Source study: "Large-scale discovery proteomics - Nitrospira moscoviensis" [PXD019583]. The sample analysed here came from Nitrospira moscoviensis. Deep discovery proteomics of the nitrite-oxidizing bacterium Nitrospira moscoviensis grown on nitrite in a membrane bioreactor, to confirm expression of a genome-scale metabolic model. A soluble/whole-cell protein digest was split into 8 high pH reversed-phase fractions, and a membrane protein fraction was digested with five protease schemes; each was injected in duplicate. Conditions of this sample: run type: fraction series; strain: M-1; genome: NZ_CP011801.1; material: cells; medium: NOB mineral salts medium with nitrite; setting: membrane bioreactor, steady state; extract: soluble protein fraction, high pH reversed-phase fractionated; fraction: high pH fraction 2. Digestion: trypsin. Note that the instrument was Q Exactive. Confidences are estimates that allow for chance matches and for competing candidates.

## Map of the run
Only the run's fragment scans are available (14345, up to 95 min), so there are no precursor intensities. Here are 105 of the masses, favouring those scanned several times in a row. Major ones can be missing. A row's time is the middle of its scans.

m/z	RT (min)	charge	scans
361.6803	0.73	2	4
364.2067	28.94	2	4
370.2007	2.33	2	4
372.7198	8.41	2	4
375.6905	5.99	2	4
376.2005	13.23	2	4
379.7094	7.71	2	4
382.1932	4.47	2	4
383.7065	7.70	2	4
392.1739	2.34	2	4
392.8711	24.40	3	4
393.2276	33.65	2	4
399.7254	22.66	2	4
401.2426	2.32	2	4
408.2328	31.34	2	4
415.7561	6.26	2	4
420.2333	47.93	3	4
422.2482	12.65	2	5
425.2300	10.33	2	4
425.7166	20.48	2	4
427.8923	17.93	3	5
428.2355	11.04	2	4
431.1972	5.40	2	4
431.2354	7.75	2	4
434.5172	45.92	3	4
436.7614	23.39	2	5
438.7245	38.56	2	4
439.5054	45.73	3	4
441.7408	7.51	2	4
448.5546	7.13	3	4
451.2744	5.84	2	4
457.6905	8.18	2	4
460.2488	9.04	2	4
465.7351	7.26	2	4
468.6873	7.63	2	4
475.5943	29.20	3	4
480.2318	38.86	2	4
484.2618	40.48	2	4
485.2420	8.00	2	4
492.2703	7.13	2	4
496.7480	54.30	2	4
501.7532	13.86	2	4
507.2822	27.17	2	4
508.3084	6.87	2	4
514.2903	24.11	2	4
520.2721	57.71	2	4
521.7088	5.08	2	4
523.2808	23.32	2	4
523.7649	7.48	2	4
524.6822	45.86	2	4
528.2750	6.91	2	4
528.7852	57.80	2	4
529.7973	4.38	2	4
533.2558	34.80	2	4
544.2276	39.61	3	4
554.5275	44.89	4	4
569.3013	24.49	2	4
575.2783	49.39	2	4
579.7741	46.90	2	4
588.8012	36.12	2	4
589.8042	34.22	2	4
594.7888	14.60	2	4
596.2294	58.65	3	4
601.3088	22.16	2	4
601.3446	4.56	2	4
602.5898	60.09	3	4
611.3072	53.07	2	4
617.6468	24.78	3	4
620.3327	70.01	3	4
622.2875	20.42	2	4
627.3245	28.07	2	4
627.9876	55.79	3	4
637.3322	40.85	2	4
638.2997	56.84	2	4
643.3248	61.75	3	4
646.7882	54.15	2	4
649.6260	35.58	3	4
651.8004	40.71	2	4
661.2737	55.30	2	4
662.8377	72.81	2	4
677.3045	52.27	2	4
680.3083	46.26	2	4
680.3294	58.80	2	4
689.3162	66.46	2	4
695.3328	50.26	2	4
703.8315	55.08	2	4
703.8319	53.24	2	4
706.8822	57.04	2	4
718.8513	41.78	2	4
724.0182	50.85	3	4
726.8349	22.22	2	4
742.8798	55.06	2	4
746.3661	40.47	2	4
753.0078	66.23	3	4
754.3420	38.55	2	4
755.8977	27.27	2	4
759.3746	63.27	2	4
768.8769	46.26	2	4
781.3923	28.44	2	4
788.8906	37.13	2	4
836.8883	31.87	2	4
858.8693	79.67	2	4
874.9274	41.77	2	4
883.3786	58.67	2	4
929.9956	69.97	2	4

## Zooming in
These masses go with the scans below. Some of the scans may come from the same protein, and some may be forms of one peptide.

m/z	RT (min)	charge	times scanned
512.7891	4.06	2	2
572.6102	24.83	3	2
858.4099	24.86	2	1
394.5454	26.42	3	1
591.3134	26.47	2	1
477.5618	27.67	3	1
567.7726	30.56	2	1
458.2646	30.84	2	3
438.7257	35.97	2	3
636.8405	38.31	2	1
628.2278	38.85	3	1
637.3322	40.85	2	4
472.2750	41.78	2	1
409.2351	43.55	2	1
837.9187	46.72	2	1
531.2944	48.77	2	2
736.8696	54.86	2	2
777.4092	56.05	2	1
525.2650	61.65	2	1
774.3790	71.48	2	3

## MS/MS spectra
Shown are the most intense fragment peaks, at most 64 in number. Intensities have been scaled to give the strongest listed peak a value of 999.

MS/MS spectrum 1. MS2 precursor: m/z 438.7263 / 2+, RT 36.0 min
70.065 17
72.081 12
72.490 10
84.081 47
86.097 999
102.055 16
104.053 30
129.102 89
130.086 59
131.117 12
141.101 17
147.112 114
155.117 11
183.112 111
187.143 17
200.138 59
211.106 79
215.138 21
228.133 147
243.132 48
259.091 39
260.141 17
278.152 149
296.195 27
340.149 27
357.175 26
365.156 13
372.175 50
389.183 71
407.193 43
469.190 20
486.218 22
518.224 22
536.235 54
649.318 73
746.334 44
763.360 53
ID: LNLEEMK [0.99]
From: Lipoprotein (NITMOv2_3178, A0A0K2GG27)
Matched peaks: y1 at 147.112 | y2 at 278.152 | y3 at 407.193 | y4 at 536.235 | y5 at 649.318 | y6 at 763.360 | b2 at 228.133 | y1-H2O at 129.102 | y1-NH3 at 130.086 | y2-H2O at 260.141 | y3-H2O at 389.183 | y4-H2O at 518.224 | y6-NH3 at 746.334 | b2-NH3 at 211.106 | a2 at 200.138 | internal-LE-CO at 215.138 | internal-LE at 243.132 | internal-EE at 259.091 | internal-NLE at 357.175 | internal-LEE at 372.175 | internal-NLEE at 486.218 | immonium K-NH3 at 84.081 | immonium L/I at 86.097 | immonium E at 102.055 | immonium M at 104.053

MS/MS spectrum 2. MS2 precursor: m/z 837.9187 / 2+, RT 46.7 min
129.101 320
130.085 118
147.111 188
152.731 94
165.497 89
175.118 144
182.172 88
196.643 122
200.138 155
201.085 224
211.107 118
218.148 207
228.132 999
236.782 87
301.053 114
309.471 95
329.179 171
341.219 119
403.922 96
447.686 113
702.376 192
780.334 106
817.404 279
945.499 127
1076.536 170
Against scan 1, this peptide measures about 798.38 Da heavier. The peaks in common include that scan's b2 and y1. Shifted by that mass: that scan's y2 to 1076.536 (y9 here).
ID: LNLEEMKN[+0.9840]NLEQAK [0.90]
From: Lipoprotein (NITMOv2_3178, A0A0K2GG27)
Matched peaks: y1 at 147.111 | y2 at 218.148 | y6 at 702.376 | y7 at 817.404 | y8 at 945.499 | y9 at 1076.536 | b2 at 228.132 | b3 at 341.219 | y1-H2O at 129.101 | y1-NH3 at 130.085 | y3-NH3 at 329.179 | b2-NH3 at 211.107 | a2 at 200.138

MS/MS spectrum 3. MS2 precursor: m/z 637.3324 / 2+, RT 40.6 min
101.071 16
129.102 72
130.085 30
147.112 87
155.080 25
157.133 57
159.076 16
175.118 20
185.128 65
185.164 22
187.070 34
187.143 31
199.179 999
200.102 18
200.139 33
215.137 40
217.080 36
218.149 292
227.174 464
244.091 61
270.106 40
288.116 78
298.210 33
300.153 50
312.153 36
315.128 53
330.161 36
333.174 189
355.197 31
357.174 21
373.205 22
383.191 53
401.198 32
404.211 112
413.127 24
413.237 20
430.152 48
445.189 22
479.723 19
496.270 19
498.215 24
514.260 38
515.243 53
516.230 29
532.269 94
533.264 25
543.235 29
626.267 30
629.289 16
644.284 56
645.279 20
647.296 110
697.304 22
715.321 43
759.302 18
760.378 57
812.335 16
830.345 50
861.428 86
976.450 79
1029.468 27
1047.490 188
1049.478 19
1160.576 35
ID: ILADTLDQAN[+0.9840]AK [0.99]
From: Isocitrate dehydrogenase [NADP] (idh, A0A0K2G8E9)
Matched peaks: y1 at 147.112 | y2 at 218.149 | y3 at 333.174 | y4 at 404.211 | y5 at 532.269 | y6 at 647.296 | y7 at 760.378 | y8 at 861.428 | y9 at 976.450 | y10 at 1047.490 | y11 at 1160.576 | b2 at 227.174 | b3 at 298.210 | b4 at 413.237 | y1-H2O at 129.102 | y1-NH3 at 130.085 | y2-H2O at 200.139 | y5-NH3 at 515.243 | y6-H2O at 629.289 | y9-H2O(2+) at 479.723 | b5-H2O at 496.270 | a2 at 199.179 | internal-LA-CO at 157.133 | internal-AD-CO at 159.076 | internal-LA at 185.128 | internal-AD at 187.070 | internal-TL-CO at 187.143 | internal-QA at 200.102 | internal-TL at 215.137 | internal-DT at 217.080 | internal-DQ at 244.091 | internal-ADT-H2O at 270.106 | internal-ADT at 288.116 | internal-LAD at 300.153 | internal-DTL-H2O at 312.153 | internal-DQA at 315.128 | internal-DTL at 330.161 | internal-LDQ at 357.174 | internal-LADT at 401.198 | internal-DQAN[+0.9840] at 430.152 | internal-DTLD at 445.189 | immonium Q at 101.071

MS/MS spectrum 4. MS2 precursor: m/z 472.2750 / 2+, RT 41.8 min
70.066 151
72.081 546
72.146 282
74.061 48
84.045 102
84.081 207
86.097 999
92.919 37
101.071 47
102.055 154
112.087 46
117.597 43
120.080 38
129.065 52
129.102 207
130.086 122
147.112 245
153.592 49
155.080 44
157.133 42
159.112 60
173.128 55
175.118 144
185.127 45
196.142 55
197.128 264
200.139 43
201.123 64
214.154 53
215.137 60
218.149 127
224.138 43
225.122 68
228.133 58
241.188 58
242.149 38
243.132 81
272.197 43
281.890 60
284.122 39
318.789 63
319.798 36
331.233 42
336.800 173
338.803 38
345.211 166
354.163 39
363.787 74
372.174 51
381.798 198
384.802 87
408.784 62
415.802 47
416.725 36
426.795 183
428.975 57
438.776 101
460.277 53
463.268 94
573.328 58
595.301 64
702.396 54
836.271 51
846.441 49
ID: QLEIELAK [0.99]
From: Putative Type IV pilus biogenesis protein PilO (NITMOv2_1244, A0A0K2GAP1)
Matched peaks: y1 at 147.112 | y2 at 218.149 | y3 at 331.233 | y4 at 460.277 | y6 at 702.396 | b2 at 242.149 | y1-H2O at 129.102 | y1-NH3 at 130.086 | y2-H2O at 200.139 | y2-NH3 at 201.123 | b2-H2O at 224.138 | b2-NH3 at 225.122 | b3-NH3 at 354.163 | b5-H2O at 595.301 | a1 at 101.071 | a2 at 214.154 | prec-H2O(2+) at 463.268 | internal-EIE at 372.174 | immonium E-H2O at 84.045 | immonium K-NH3 at 84.081 | immonium L/I at 86.097 | immonium E at 102.055

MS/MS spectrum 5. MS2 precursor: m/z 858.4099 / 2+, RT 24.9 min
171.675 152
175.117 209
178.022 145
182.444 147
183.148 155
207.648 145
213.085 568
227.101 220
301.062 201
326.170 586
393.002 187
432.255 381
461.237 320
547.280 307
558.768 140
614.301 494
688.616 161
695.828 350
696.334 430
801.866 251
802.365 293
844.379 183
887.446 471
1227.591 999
ID: LPDYPENPKDDKER [0.99]
From: Isocitrate dehydrogenase [NADP] (idh, A0A0K2G8E9)
Matched peaks: y1 at 175.117 | y3 at 432.255 | y4 at 547.280 | y7 at 887.446 | y10 at 1227.591 | y10(2+) at 614.301 | y11(2+) at 695.828 | y13(2+) at 801.866 | b3 at 326.170 | a2 at 183.148 | internal-PD at 213.085 | internal-PE at 227.101 | y11(2+) iso1 at 696.334 | y13(2+) iso1 at 802.365

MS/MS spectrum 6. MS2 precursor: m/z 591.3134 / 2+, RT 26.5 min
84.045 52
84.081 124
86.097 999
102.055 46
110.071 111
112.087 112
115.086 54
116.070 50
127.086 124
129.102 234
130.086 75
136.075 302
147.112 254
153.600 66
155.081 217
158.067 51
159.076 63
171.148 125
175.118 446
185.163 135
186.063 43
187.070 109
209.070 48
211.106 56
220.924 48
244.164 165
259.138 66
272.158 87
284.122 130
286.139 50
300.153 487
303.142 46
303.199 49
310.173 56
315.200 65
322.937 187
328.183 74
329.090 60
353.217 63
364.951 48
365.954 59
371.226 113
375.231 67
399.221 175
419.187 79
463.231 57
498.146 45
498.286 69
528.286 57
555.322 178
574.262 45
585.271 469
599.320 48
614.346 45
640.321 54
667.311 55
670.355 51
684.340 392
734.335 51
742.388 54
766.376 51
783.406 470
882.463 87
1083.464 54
ID: ADLVVVGTHDR [0.99]
From: Putative Universal stress protein (NITMOv2_3935, A0A0K2GH84)
Matched peaks: y1 at 175.118 | y5 at 585.271 | y6 at 684.340 | y7 at 783.406 | b2 at 187.070 | b3 at 300.153 | b4 at 399.221 | b5 at 498.286 | y6-NH3 at 667.311 | y7-NH3 at 766.376 | a2 at 159.076 | a3 at 272.158 | a4 at 371.226 | internal-DLV at 328.183 | immonium L/I at 86.097 | immonium H at 110.071 | immonium R-NH3 at 112.087

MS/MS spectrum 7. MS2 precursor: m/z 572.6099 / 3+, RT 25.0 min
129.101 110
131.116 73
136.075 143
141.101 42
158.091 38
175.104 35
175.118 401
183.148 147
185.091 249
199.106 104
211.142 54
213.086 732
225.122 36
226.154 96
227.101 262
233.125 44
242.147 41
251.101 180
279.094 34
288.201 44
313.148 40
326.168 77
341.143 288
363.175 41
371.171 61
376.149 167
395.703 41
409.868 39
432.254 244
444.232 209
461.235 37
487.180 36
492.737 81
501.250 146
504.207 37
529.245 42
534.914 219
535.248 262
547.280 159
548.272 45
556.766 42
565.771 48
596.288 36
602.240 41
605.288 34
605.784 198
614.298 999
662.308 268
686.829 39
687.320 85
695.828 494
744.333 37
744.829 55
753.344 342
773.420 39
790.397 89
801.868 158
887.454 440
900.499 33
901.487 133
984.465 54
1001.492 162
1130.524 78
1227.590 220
The same neutral mass as scan 5, in a different charge state and at about the same time. The peaks in common include that scan's y1, y3, y4, y7, y10, y10(2+), y11(2+) and y13(2+).
ID: LPDYPENPKDDKER [0.99]
From: Isocitrate dehydrogenase [NADP] (idh, A0A0K2G8E9)
Matched peaks: y1 at 175.118 | y3 at 432.254 | y4 at 547.280 | y5 at 662.308 | y6 at 790.397 | y6(2+) at 395.703 | y7 at 887.454 | y7(2+) at 444.232 | y8 at 1001.492 | y8(2+) at 501.250 | y9 at 1130.524 | y9(2+) at 565.771 | y10 at 1227.590 | y10(2+) at 614.298 | y11(2+) at 695.828 | y12(2+) at 753.344 | y13(2+) at 801.868 | y13(3+) at 534.914 | b2 at 211.142 | b3 at 326.168 | y1-NH3 at 158.091 | y8-NH3 at 984.465 | y8-NH3(2+) at 492.737 | y9-H2O(2+) at 556.766 | y10-H2O(2+) at 605.288 | y10-NH3(2+) at 605.784 | y11-H2O(2+) at 686.829 | y11-NH3(2+) at 687.320 | y12-H2O(2+) at 744.333 | y12-NH3(2+) at 744.829 | a2 at 183.148 | internal-PD-CO at 185.091 | internal-PE-CO at 199.106 | internal-PD at 213.086 | internal-PK at 226.154 | internal-PE at 227.101 | internal-DY-CO at 251.101 | internal-DY at 279.094 | internal-PEN at 341.143 | internal-PDY at 376.149 | internal-YPEN at 504.207 | internal-PDYPE at 602.240 | immonium Y at 136.075 | y13(3+) iso1 at 535.248

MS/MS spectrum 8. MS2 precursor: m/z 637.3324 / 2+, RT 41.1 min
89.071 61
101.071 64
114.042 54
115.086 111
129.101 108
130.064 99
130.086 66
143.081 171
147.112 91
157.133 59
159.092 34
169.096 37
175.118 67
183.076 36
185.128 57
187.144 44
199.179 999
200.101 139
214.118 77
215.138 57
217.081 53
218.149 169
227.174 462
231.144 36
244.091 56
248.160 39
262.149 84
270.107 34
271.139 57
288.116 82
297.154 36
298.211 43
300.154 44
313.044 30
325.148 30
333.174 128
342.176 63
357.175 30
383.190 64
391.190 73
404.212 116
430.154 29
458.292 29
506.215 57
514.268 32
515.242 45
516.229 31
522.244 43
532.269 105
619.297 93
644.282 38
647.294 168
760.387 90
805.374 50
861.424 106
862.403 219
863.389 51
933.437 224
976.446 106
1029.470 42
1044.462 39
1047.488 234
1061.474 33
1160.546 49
Same precursor as scan 3 and at about the same time. Recurring here: scan 3's y3, y4, y5, y6, y7, y8, y9 and y10.
ID: ILADTLDQAN[+0.9840]AK [0.99]
From: Isocitrate dehydrogenase [NADP] (idh, A0A0K2G8E9)
Matched peaks: y1 at 147.112 | y2 at 218.149 | y3 at 333.174 | y4 at 404.212 | y5 at 532.269 | y6 at 647.294 | y7 at 760.387 | y8 at 861.424 | y9 at 976.446 | y10 at 1047.488 | b2 at 227.174 | b3 at 298.211 | y1-H2O at 129.101 | y1-NH3 at 130.086 | y5-NH3 at 515.242 | y10-H2O at 1029.470 | a2 at 199.179 | internal-LA-CO at 157.133 | internal-LA at 185.128 | internal-TL-CO at 187.144 | internal-QA at 200.101 | internal-TL at 215.138 | internal-DT at 217.081 | internal-DQ at 244.091 | internal-ADT-H2O at 270.107 | internal-ADT at 288.116 | internal-LAD at 300.154 | internal-LDQ at 357.175 | internal-DQAN[+0.9840] at 430.154 | immonium Q at 101.071

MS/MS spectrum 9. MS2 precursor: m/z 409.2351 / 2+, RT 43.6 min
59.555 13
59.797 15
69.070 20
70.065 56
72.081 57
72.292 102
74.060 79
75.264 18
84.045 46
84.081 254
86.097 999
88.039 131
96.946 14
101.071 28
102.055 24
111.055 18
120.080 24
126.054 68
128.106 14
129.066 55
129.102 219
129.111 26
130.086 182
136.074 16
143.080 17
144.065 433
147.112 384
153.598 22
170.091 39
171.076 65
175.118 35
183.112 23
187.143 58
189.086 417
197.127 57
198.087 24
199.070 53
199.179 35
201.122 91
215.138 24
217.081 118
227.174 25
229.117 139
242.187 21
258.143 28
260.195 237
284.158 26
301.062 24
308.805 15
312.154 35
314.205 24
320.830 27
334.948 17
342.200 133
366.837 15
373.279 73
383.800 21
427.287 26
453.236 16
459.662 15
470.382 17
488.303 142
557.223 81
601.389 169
ID: DTLDIIK [0.98]
From: Phosphoenolpyruvate mutase (pepM, A0A0K2G853)
Matched peaks: y1 at 147.112 | y2 at 260.195 | y3 at 373.279 | y4 at 488.303 | y5 at 601.389 | b2 at 217.081 | y1-H2O at 129.102 | y1-NH3 at 130.086 | y2-H2O at 242.187 | b2-H2O at 199.070 | b3-H2O at 312.154 | a1 at 88.039 | a2 at 189.086 | internal-TL-CO at 187.143 | internal-TL-H2O at 197.127 | internal-II-CO at 199.179 | internal-LD-CO at 201.122 | internal-TL at 215.138 | internal-II at 227.174 | internal-LD at 229.117 | internal-LDI at 342.200 | immonium T at 74.060 | immonium K-NH3 at 84.081 | immonium L/I at 86.097

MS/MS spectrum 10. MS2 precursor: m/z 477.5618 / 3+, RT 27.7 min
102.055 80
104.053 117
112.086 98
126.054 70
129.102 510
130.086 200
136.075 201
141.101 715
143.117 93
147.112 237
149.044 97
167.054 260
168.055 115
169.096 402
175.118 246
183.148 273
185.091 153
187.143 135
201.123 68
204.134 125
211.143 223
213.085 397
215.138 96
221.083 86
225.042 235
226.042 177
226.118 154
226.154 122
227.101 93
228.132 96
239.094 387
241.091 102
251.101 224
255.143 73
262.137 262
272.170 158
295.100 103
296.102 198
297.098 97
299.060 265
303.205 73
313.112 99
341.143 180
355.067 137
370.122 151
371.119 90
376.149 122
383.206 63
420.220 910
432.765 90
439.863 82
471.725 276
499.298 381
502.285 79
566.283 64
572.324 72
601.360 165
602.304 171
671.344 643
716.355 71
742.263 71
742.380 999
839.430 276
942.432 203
Against scan 5, the neutral mass is about 285.14 Da lighter. Moved by the same mass, divided by the ion's charge: that scan's y3 to 147.112 (y1 here), y4 to 262.137 (y2 here), y7 to 602.304 (y5 here), y10 to 942.432 (y8 here), y10(2+) to 471.725 (y8(2+) here).
ID: LPDYPENPKDDK [0.90]
From: Isocitrate dehydrogenase [NADP] (idh, A0A0K2G8E9)
Matched peaks: y1 at 147.112 | y2 at 262.137 | y5 at 602.304 | y6 at 716.355 | y8 at 942.432 | y8(2+) at 471.725 | b2 at 211.143 | y1-H2O at 129.102 | y1-NH3 at 130.086 | a2 at 183.148 | immonium E at 102.055 | immonium Y at 136.075
Probable second peptide in the scan: IPAGDNLPR (2+), giving y1 at 175.118 | y2 at 272.170 | y4 at 499.298 | y6 at 671.344 | y7 at 742.380 | y8 at 839.430

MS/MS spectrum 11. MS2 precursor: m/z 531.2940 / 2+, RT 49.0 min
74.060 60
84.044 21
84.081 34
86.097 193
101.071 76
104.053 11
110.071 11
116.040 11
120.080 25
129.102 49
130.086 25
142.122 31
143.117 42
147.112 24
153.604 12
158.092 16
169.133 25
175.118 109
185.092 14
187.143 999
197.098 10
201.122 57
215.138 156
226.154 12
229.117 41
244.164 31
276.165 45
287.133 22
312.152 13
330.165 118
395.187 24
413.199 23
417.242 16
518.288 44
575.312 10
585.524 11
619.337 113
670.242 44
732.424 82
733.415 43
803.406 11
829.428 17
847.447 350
ID: TIDITTIER [0.99]
From: phenylalanine--tRNA ligase (pheT, A0A0K2G731)
Matched peaks: y1 at 175.118 | y3 at 417.242 | y4 at 518.288 | y5 at 619.337 | y6 at 732.424 | y7 at 847.447 | b2 at 215.138 | b3 at 330.165 | y1-NH3 at 158.092 | y2-NH3 at 287.133 | y7-H2O at 829.428 | b3-H2O at 312.152 | a1 at 74.060 | a2 at 187.143 | internal-ID-CO at 201.122 | internal-ID at 229.117 | immonium E-H2O at 84.044 | immonium L/I at 86.097

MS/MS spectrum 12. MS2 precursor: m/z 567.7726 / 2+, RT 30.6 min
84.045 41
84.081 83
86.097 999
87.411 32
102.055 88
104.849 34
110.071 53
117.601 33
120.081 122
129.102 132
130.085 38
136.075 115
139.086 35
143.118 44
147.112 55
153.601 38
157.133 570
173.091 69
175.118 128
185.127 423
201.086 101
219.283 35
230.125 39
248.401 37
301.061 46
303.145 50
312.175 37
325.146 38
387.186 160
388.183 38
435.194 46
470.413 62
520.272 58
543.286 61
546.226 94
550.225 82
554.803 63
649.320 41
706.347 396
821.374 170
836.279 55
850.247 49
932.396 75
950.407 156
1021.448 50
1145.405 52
ID: LAEN[+0.9840]YRPPSS [0.99]
From: Putative Fe(2+)-trafficking protein YggX (NITMOv2_1765, A0A0K2GB59)
Matched peaks: y4 at 387.186 | y5 at 543.286 | y6 at 706.347 | y7 at 821.374 | y8 at 950.407 | y9 at 1021.448 | b2 at 185.127 | a2 at 157.133 | internal-AE-CO at 173.091 | internal-AE at 201.086 | internal-N[+0.9840]YR at 435.194 | immonium E-H2O at 84.045 | immonium L/I at 86.097 | immonium E at 102.055 | immonium Y at 136.075

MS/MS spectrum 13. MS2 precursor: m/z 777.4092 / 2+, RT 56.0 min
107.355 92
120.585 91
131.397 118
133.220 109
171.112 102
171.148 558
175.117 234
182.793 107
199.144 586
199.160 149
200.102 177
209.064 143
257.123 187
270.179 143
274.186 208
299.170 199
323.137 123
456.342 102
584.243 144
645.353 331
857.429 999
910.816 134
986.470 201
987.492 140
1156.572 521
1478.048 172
ID: VVAQGLEPDEIEVR [0.99]
From: CBS domain-containing protein (NITMOv2_4286, A0A0K2GI67)
Matched peaks: y1 at 175.117 | y2 at 274.186 | y5 at 645.353 | y7 at 857.429 | y8 at 986.470 | y10 at 1156.572 | b2 at 199.144 | b3 at 270.179 | a2 at 171.148 | internal-VA at 171.112 | internal-AQ at 200.102 | internal-AQG at 257.123 | internal-VAQ at 299.170

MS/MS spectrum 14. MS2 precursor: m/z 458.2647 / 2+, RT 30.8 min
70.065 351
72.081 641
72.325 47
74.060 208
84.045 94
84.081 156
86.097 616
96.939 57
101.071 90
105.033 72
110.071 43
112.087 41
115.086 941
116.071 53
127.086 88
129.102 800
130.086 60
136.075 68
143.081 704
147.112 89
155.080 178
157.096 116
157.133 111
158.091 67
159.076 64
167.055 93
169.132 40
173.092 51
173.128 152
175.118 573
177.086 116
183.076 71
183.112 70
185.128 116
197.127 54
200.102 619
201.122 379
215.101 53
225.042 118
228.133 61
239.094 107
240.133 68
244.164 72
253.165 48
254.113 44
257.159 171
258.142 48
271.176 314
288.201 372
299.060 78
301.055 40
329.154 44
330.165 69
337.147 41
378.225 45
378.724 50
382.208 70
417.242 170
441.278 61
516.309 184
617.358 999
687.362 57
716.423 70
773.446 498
ID: AAGVTVELR [0.99]
From: Isocitrate dehydrogenase [NADP] (idh, A0A0K2G8E9)
Matched peaks: y1 at 175.118 | y2 at 288.201 | y3 at 417.242 | y4 at 516.309 | y5 at 617.358 | y6 at 716.423 | y7 at 773.446 | b2 at 143.081 | b3 at 200.102 | y1-NH3 at 158.091 | y2-NH3 at 271.176 | y7-H2O(2+) at 378.225 | b5-H2O at 382.208 | a2 at 115.086 | internal-GV-CO at 129.102 | internal-GV at 157.096 | internal-VT-CO at 173.128 | internal-VT-H2O at 183.112 | internal-VT at 201.122 | internal-AGV at 228.133 | internal-GVT-H2O at 240.133 | internal-GVT at 258.142 | internal-TVE at 330.165 | immonium V at 72.081 | immonium T at 74.060 | immonium E-H2O at 84.045 | immonium L/I at 86.097 | immonium R-NH3 at 112.087

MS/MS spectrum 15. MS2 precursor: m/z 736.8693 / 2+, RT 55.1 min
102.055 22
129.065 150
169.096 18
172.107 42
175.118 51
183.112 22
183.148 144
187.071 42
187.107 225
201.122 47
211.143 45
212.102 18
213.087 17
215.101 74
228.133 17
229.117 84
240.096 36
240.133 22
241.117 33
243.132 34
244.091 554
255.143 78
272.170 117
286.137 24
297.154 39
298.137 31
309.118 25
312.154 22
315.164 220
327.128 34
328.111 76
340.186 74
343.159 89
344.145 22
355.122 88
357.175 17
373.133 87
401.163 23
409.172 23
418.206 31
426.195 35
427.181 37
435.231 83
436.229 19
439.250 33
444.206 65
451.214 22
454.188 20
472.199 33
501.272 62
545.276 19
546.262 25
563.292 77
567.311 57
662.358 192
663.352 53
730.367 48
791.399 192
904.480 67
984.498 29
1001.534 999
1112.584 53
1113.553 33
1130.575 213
ID: GADVEPIEVQYPR [0.99]
From: phenylalanine--tRNA ligase (pheT, A0A0K2G731)
Matched peaks: y1 at 175.118 | y2 at 272.170 | y3 at 435.231 | y4 at 563.292 | y5 at 662.358 | y6 at 791.399 | y7 at 904.480 | y8 at 1001.534 | y8(2+) at 501.272 | y9 at 1130.575 | b2 at 129.065 | b3 at 244.091 | b4 at 343.159 | b5 at 472.199 | y2-NH3 at 255.143 | y3-NH3 at 418.206 | y4-H2O at 545.276 | y4-NH3 at 546.262 | y8-NH3 at 984.498 | y9-NH3 at 1113.553 | b5-H2O at 454.188 | a4 at 315.164 | a5 at 444.206 | internal-PI-CO at 183.148 | internal-AD at 187.071 | internal-DV-CO at 187.107 | internal-VE-CO at 201.122 | internal-PI at 211.143 | internal-DV at 215.101 | internal-VQ at 228.133 | internal-VE at 229.117 | internal-IE at 243.132 | internal-ADV at 286.137 | internal-EPI at 340.186 | internal-DVE at 344.145 | internal-EVQ at 357.175 | internal-VEPI at 439.250 | internal-PIEVQ at 567.311 | internal-PIEVQY at 730.367 | immonium E at 102.055

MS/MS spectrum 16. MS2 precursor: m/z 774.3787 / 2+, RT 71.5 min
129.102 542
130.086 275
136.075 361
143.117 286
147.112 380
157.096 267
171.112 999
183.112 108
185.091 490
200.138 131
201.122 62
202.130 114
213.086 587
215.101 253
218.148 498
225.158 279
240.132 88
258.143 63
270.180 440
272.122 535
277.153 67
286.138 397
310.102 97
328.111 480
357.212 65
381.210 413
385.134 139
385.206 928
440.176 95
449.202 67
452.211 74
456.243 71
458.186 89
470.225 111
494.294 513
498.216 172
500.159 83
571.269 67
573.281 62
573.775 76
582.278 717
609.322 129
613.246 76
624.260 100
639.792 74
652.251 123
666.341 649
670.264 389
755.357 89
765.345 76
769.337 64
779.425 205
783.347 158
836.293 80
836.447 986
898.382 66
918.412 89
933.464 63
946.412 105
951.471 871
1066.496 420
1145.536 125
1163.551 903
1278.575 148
ID: LGVDPDN[+0.9840]GIGDLYAK [0.99]
From: Isocitrate dehydrogenase [NADP] (idh, A0A0K2G8E9)
Matched peaks: y1 at 147.112 | y2 at 218.148 | y3 at 381.210 | y4 at 494.294 | y5 at 609.322 | y6 at 666.341 | y7 at 779.425 | y8 at 836.447 | y9 at 951.471 | y10 at 1066.496 | y11 at 1163.551 | y11(2+) at 582.278 | y12 at 1278.575 | y12(2+) at 639.792 | b2 at 171.112 | b3 at 270.180 | b4 at 385.206 | b8 at 769.337 | y1-H2O at 129.102 | y1-NH3 at 130.086 | y2-H2O at 200.138 | y2-NH3 at 201.122 | y9-H2O at 933.464 | y11-H2O at 1145.536 | a2 at 143.117 | a4 at 357.212 | internal-GV at 157.096 | internal-DP-CO at 185.091 | internal-DP at 213.086 | internal-VD at 215.101 | internal-GVD at 272.122 | internal-LY at 277.153 | internal-N[+0.9840]GI at 286.138 | internal-DPD at 328.111 | internal-PDN[+0.9840]G at 385.134 | internal-GDLY at 449.202 | internal-PDN[+0.9840]GI at 498.216 | immonium Y at 136.075

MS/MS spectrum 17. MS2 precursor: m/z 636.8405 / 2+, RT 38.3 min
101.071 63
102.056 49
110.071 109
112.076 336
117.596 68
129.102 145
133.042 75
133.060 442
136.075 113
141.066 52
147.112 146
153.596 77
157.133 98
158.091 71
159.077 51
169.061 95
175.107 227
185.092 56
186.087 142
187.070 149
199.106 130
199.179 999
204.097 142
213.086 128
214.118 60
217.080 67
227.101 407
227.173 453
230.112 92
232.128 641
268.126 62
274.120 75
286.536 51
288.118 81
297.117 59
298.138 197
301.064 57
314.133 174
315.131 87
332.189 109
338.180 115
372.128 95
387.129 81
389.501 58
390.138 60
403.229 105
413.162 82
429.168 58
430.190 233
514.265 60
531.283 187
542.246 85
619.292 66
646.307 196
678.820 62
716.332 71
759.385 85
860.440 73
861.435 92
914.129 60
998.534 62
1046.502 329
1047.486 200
Compared with scan 3, the neutral mass is about 0.98 Da lighter. Recurring here: scan 3's b2 and y1. Moved by the same mass: scan 3's y3 to 332.189, y4 to 403.229, y5 to 531.283, y6 to 646.307, y8 to 860.440.
ID: ILADTLDQANAK [0.99]
From: Isocitrate dehydrogenase [NADP] (idh, A0A0K2G8E9)
Matched peaks: y1 at 147.112 | y3 at 332.189 | y4 at 403.229 | y5 at 531.283 | y6 at 646.307 | y8 at 860.440 | y10 at 1046.502 | b2 at 227.173 | y1-H2O at 129.102 | a2 at 199.179 | internal-ADT at 288.118 | internal-DQAN at 429.168 | immonium Q at 101.071

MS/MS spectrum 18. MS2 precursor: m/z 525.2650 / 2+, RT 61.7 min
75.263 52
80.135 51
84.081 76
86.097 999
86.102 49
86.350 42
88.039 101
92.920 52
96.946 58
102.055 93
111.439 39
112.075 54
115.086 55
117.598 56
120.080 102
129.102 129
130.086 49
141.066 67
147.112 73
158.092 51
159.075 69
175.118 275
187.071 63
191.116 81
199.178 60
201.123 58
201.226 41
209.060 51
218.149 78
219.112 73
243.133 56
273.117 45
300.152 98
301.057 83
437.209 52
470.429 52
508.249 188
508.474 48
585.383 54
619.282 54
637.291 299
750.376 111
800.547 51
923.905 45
ID: ADLIEAFDR [0.99]
From: Cation efflux system protein CzcA (czcA, A0A0K2GED4)
Matched peaks: y1 at 175.118 | y3 at 437.209 | y4 at 508.249 | y5 at 637.291 | y6 at 750.376 | b2 at 187.071 | b3 at 300.152 | y1-NH3 at 158.092 | y2-NH3 at 273.117 | y5-H2O at 619.282 | a2 at 159.075 | internal-AF-CO at 191.116 | internal-AF at 219.112 | internal-IE at 243.133 | immonium L/I at 86.097 | immonium D at 88.039 | immonium E at 102.055 | immonium F at 120.080

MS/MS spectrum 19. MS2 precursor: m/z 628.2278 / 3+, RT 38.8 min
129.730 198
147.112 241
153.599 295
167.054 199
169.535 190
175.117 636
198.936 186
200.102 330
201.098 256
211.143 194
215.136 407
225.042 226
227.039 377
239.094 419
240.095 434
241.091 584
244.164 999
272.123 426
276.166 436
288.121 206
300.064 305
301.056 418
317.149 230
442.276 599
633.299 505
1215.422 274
ID: not identified

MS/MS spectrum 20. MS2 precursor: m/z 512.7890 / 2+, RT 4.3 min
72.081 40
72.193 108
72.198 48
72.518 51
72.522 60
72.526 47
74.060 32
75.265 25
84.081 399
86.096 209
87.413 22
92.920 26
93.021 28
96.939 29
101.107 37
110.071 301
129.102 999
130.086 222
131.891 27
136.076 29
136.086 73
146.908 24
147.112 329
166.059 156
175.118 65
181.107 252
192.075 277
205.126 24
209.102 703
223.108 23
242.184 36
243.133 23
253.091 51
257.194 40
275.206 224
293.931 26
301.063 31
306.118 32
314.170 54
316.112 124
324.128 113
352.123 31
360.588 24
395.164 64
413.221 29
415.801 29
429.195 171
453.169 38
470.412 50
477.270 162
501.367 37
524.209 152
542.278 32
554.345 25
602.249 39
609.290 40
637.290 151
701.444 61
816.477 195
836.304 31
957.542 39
ID: AHDAELIKK [0.99]
From: Isocitrate dehydrogenase [NADP] (idh, A0A0K2G8E9)
Matched peaks: y1 at 147.112 | y2 at 275.206 | y4 at 501.367 | y6 at 701.444 | y7 at 816.477 | y8(2+) at 477.270 | b2 at 209.102 | b3 at 324.128 | b4 at 395.164 | b5 at 524.209 | b6 at 637.290 | y1-H2O at 129.102 | y1-NH3 at 130.086 | y2-H2O at 257.194 | b3-H2O at 306.118 | a2 at 181.107 | a6 at 609.290 | internal-IK at 242.184 | internal-EL at 243.133 | internal-HD at 253.091 | internal-AEL at 314.170 | internal-DAE at 316.112 | internal-DAEL at 429.195 | internal-HDAE at 453.169 | immonium K-NH3 at 84.081 | immonium L/I at 86.096 | immonium K at 101.107 | immonium H at 110.071

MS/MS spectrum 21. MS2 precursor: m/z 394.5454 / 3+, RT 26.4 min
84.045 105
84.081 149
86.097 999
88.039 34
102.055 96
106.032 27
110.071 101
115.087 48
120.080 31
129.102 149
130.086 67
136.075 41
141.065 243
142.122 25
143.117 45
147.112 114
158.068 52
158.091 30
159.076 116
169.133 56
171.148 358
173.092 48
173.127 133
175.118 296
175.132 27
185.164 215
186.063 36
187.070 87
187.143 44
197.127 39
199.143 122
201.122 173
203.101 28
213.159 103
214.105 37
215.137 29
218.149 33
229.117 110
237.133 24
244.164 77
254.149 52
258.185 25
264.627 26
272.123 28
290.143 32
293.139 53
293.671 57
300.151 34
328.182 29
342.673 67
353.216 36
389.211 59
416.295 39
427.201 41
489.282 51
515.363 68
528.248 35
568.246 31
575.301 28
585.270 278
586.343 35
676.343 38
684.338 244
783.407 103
The same neutral mass as scan 6, at another charge and at about the same time. Shared peaks include scan 6's b2, b3, y1, y5, y6 and y7.
ID: ADLVVVGTHDR [0.99]
From: Putative Universal stress protein (NITMOv2_3935, A0A0K2GH84)
Matched peaks: y1 at 175.118 | y2 at 290.143 | y3 at 427.201 | y3(2+) at 214.105 | y4 at 528.248 | y4(2+) at 264.627 | y5 at 585.270 | y5(2+) at 293.139 | y6 at 684.338 | y6(2+) at 342.673 | y7 at 783.407 | b2 at 187.070 | b3 at 300.151 | y1-NH3 at 158.091 | y5-NH3 at 568.246 | y9-H2O(2+) at 489.282 | a2 at 159.076 | internal-VV-CO at 171.148 | internal-LV-CO at 185.164 | internal-VV at 199.143 | internal-DL-CO at 201.122 | internal-LV at 213.159 | internal-DL at 229.117 | internal-DLV at 328.182 | immonium L/I at 86.097 | immonium D at 88.039 | immonium H at 110.071

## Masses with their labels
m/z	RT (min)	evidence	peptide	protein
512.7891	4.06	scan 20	AHDAELIKK	idh
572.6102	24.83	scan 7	LPDYPENPKDDKER	idh
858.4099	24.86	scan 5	LPDYPENPKDDKER	idh
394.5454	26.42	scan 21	ADLVVVGTHDR	Putative Universal stress protein (A0A0K2GH84)
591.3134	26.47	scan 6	ADLVVVGTHDR	Putative Universal stress protein (A0A0K2GH84)
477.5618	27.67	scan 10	LPDYPENPKDDK	idh
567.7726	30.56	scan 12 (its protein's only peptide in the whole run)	LAEN[+0.9840]YRPPSS	Putative Fe(2+)-trafficking protein YggX (A0A0K2GB59) (rests on one peptide)
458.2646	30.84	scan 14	AAGVTVELR	idh
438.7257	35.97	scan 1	LNLEEMK	Lipoprotein (A0A0K2GG27)
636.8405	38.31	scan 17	ILADTLDQANAK	idh
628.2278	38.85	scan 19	unlabelled	-
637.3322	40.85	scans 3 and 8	ILADTLDQAN[+0.9840]AK	idh
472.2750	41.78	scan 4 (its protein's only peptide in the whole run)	QLEIELAK	Putative Type IV pilus biogenesis protein PilO (A0A0K2GAP1) (rests on one peptide)
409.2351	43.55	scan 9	DTLDIIK	pepM
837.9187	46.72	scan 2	LNLEEMKN[+0.9840]NLEQAK	Lipoprotein (A0A0K2GG27)
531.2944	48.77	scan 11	TIDITTIER	pheT
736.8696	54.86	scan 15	GADVEPIEVQYPR	pheT
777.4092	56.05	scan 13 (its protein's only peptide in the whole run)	VVAQGLEPDEIEVR	CBS domain-containing protein (A0A0K2GI67) (rests on one peptide)
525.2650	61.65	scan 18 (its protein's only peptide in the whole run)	ADLIEAFDR	czcA (rests on one peptide)
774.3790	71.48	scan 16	LGVDPDN[+0.9840]GIGDLYAK	idh

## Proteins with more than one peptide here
- Scans 1 and 2: 2 peptides of Lipoprotein (NITMOv2_3178, A0A0K2GG27). These scans cover residues 144-157 of its 188 residues.
- Scans 3, 5, 7, 8, 10, 14, 16, 17 and 20: 6 peptides of Isocitrate dehydrogenase [NADP] (idh, A0A0K2G8E9). These scans cover residues 33-41, 108-121, 290-304, 494-502 and 629-640 of its 743 residues.
- Scans 11 and 15: 2 peptides of phenylalanine--tRNA ligase (pheT, A0A0K2G731). These scans cover residues 263-275 and 294-302 of its 571 residues.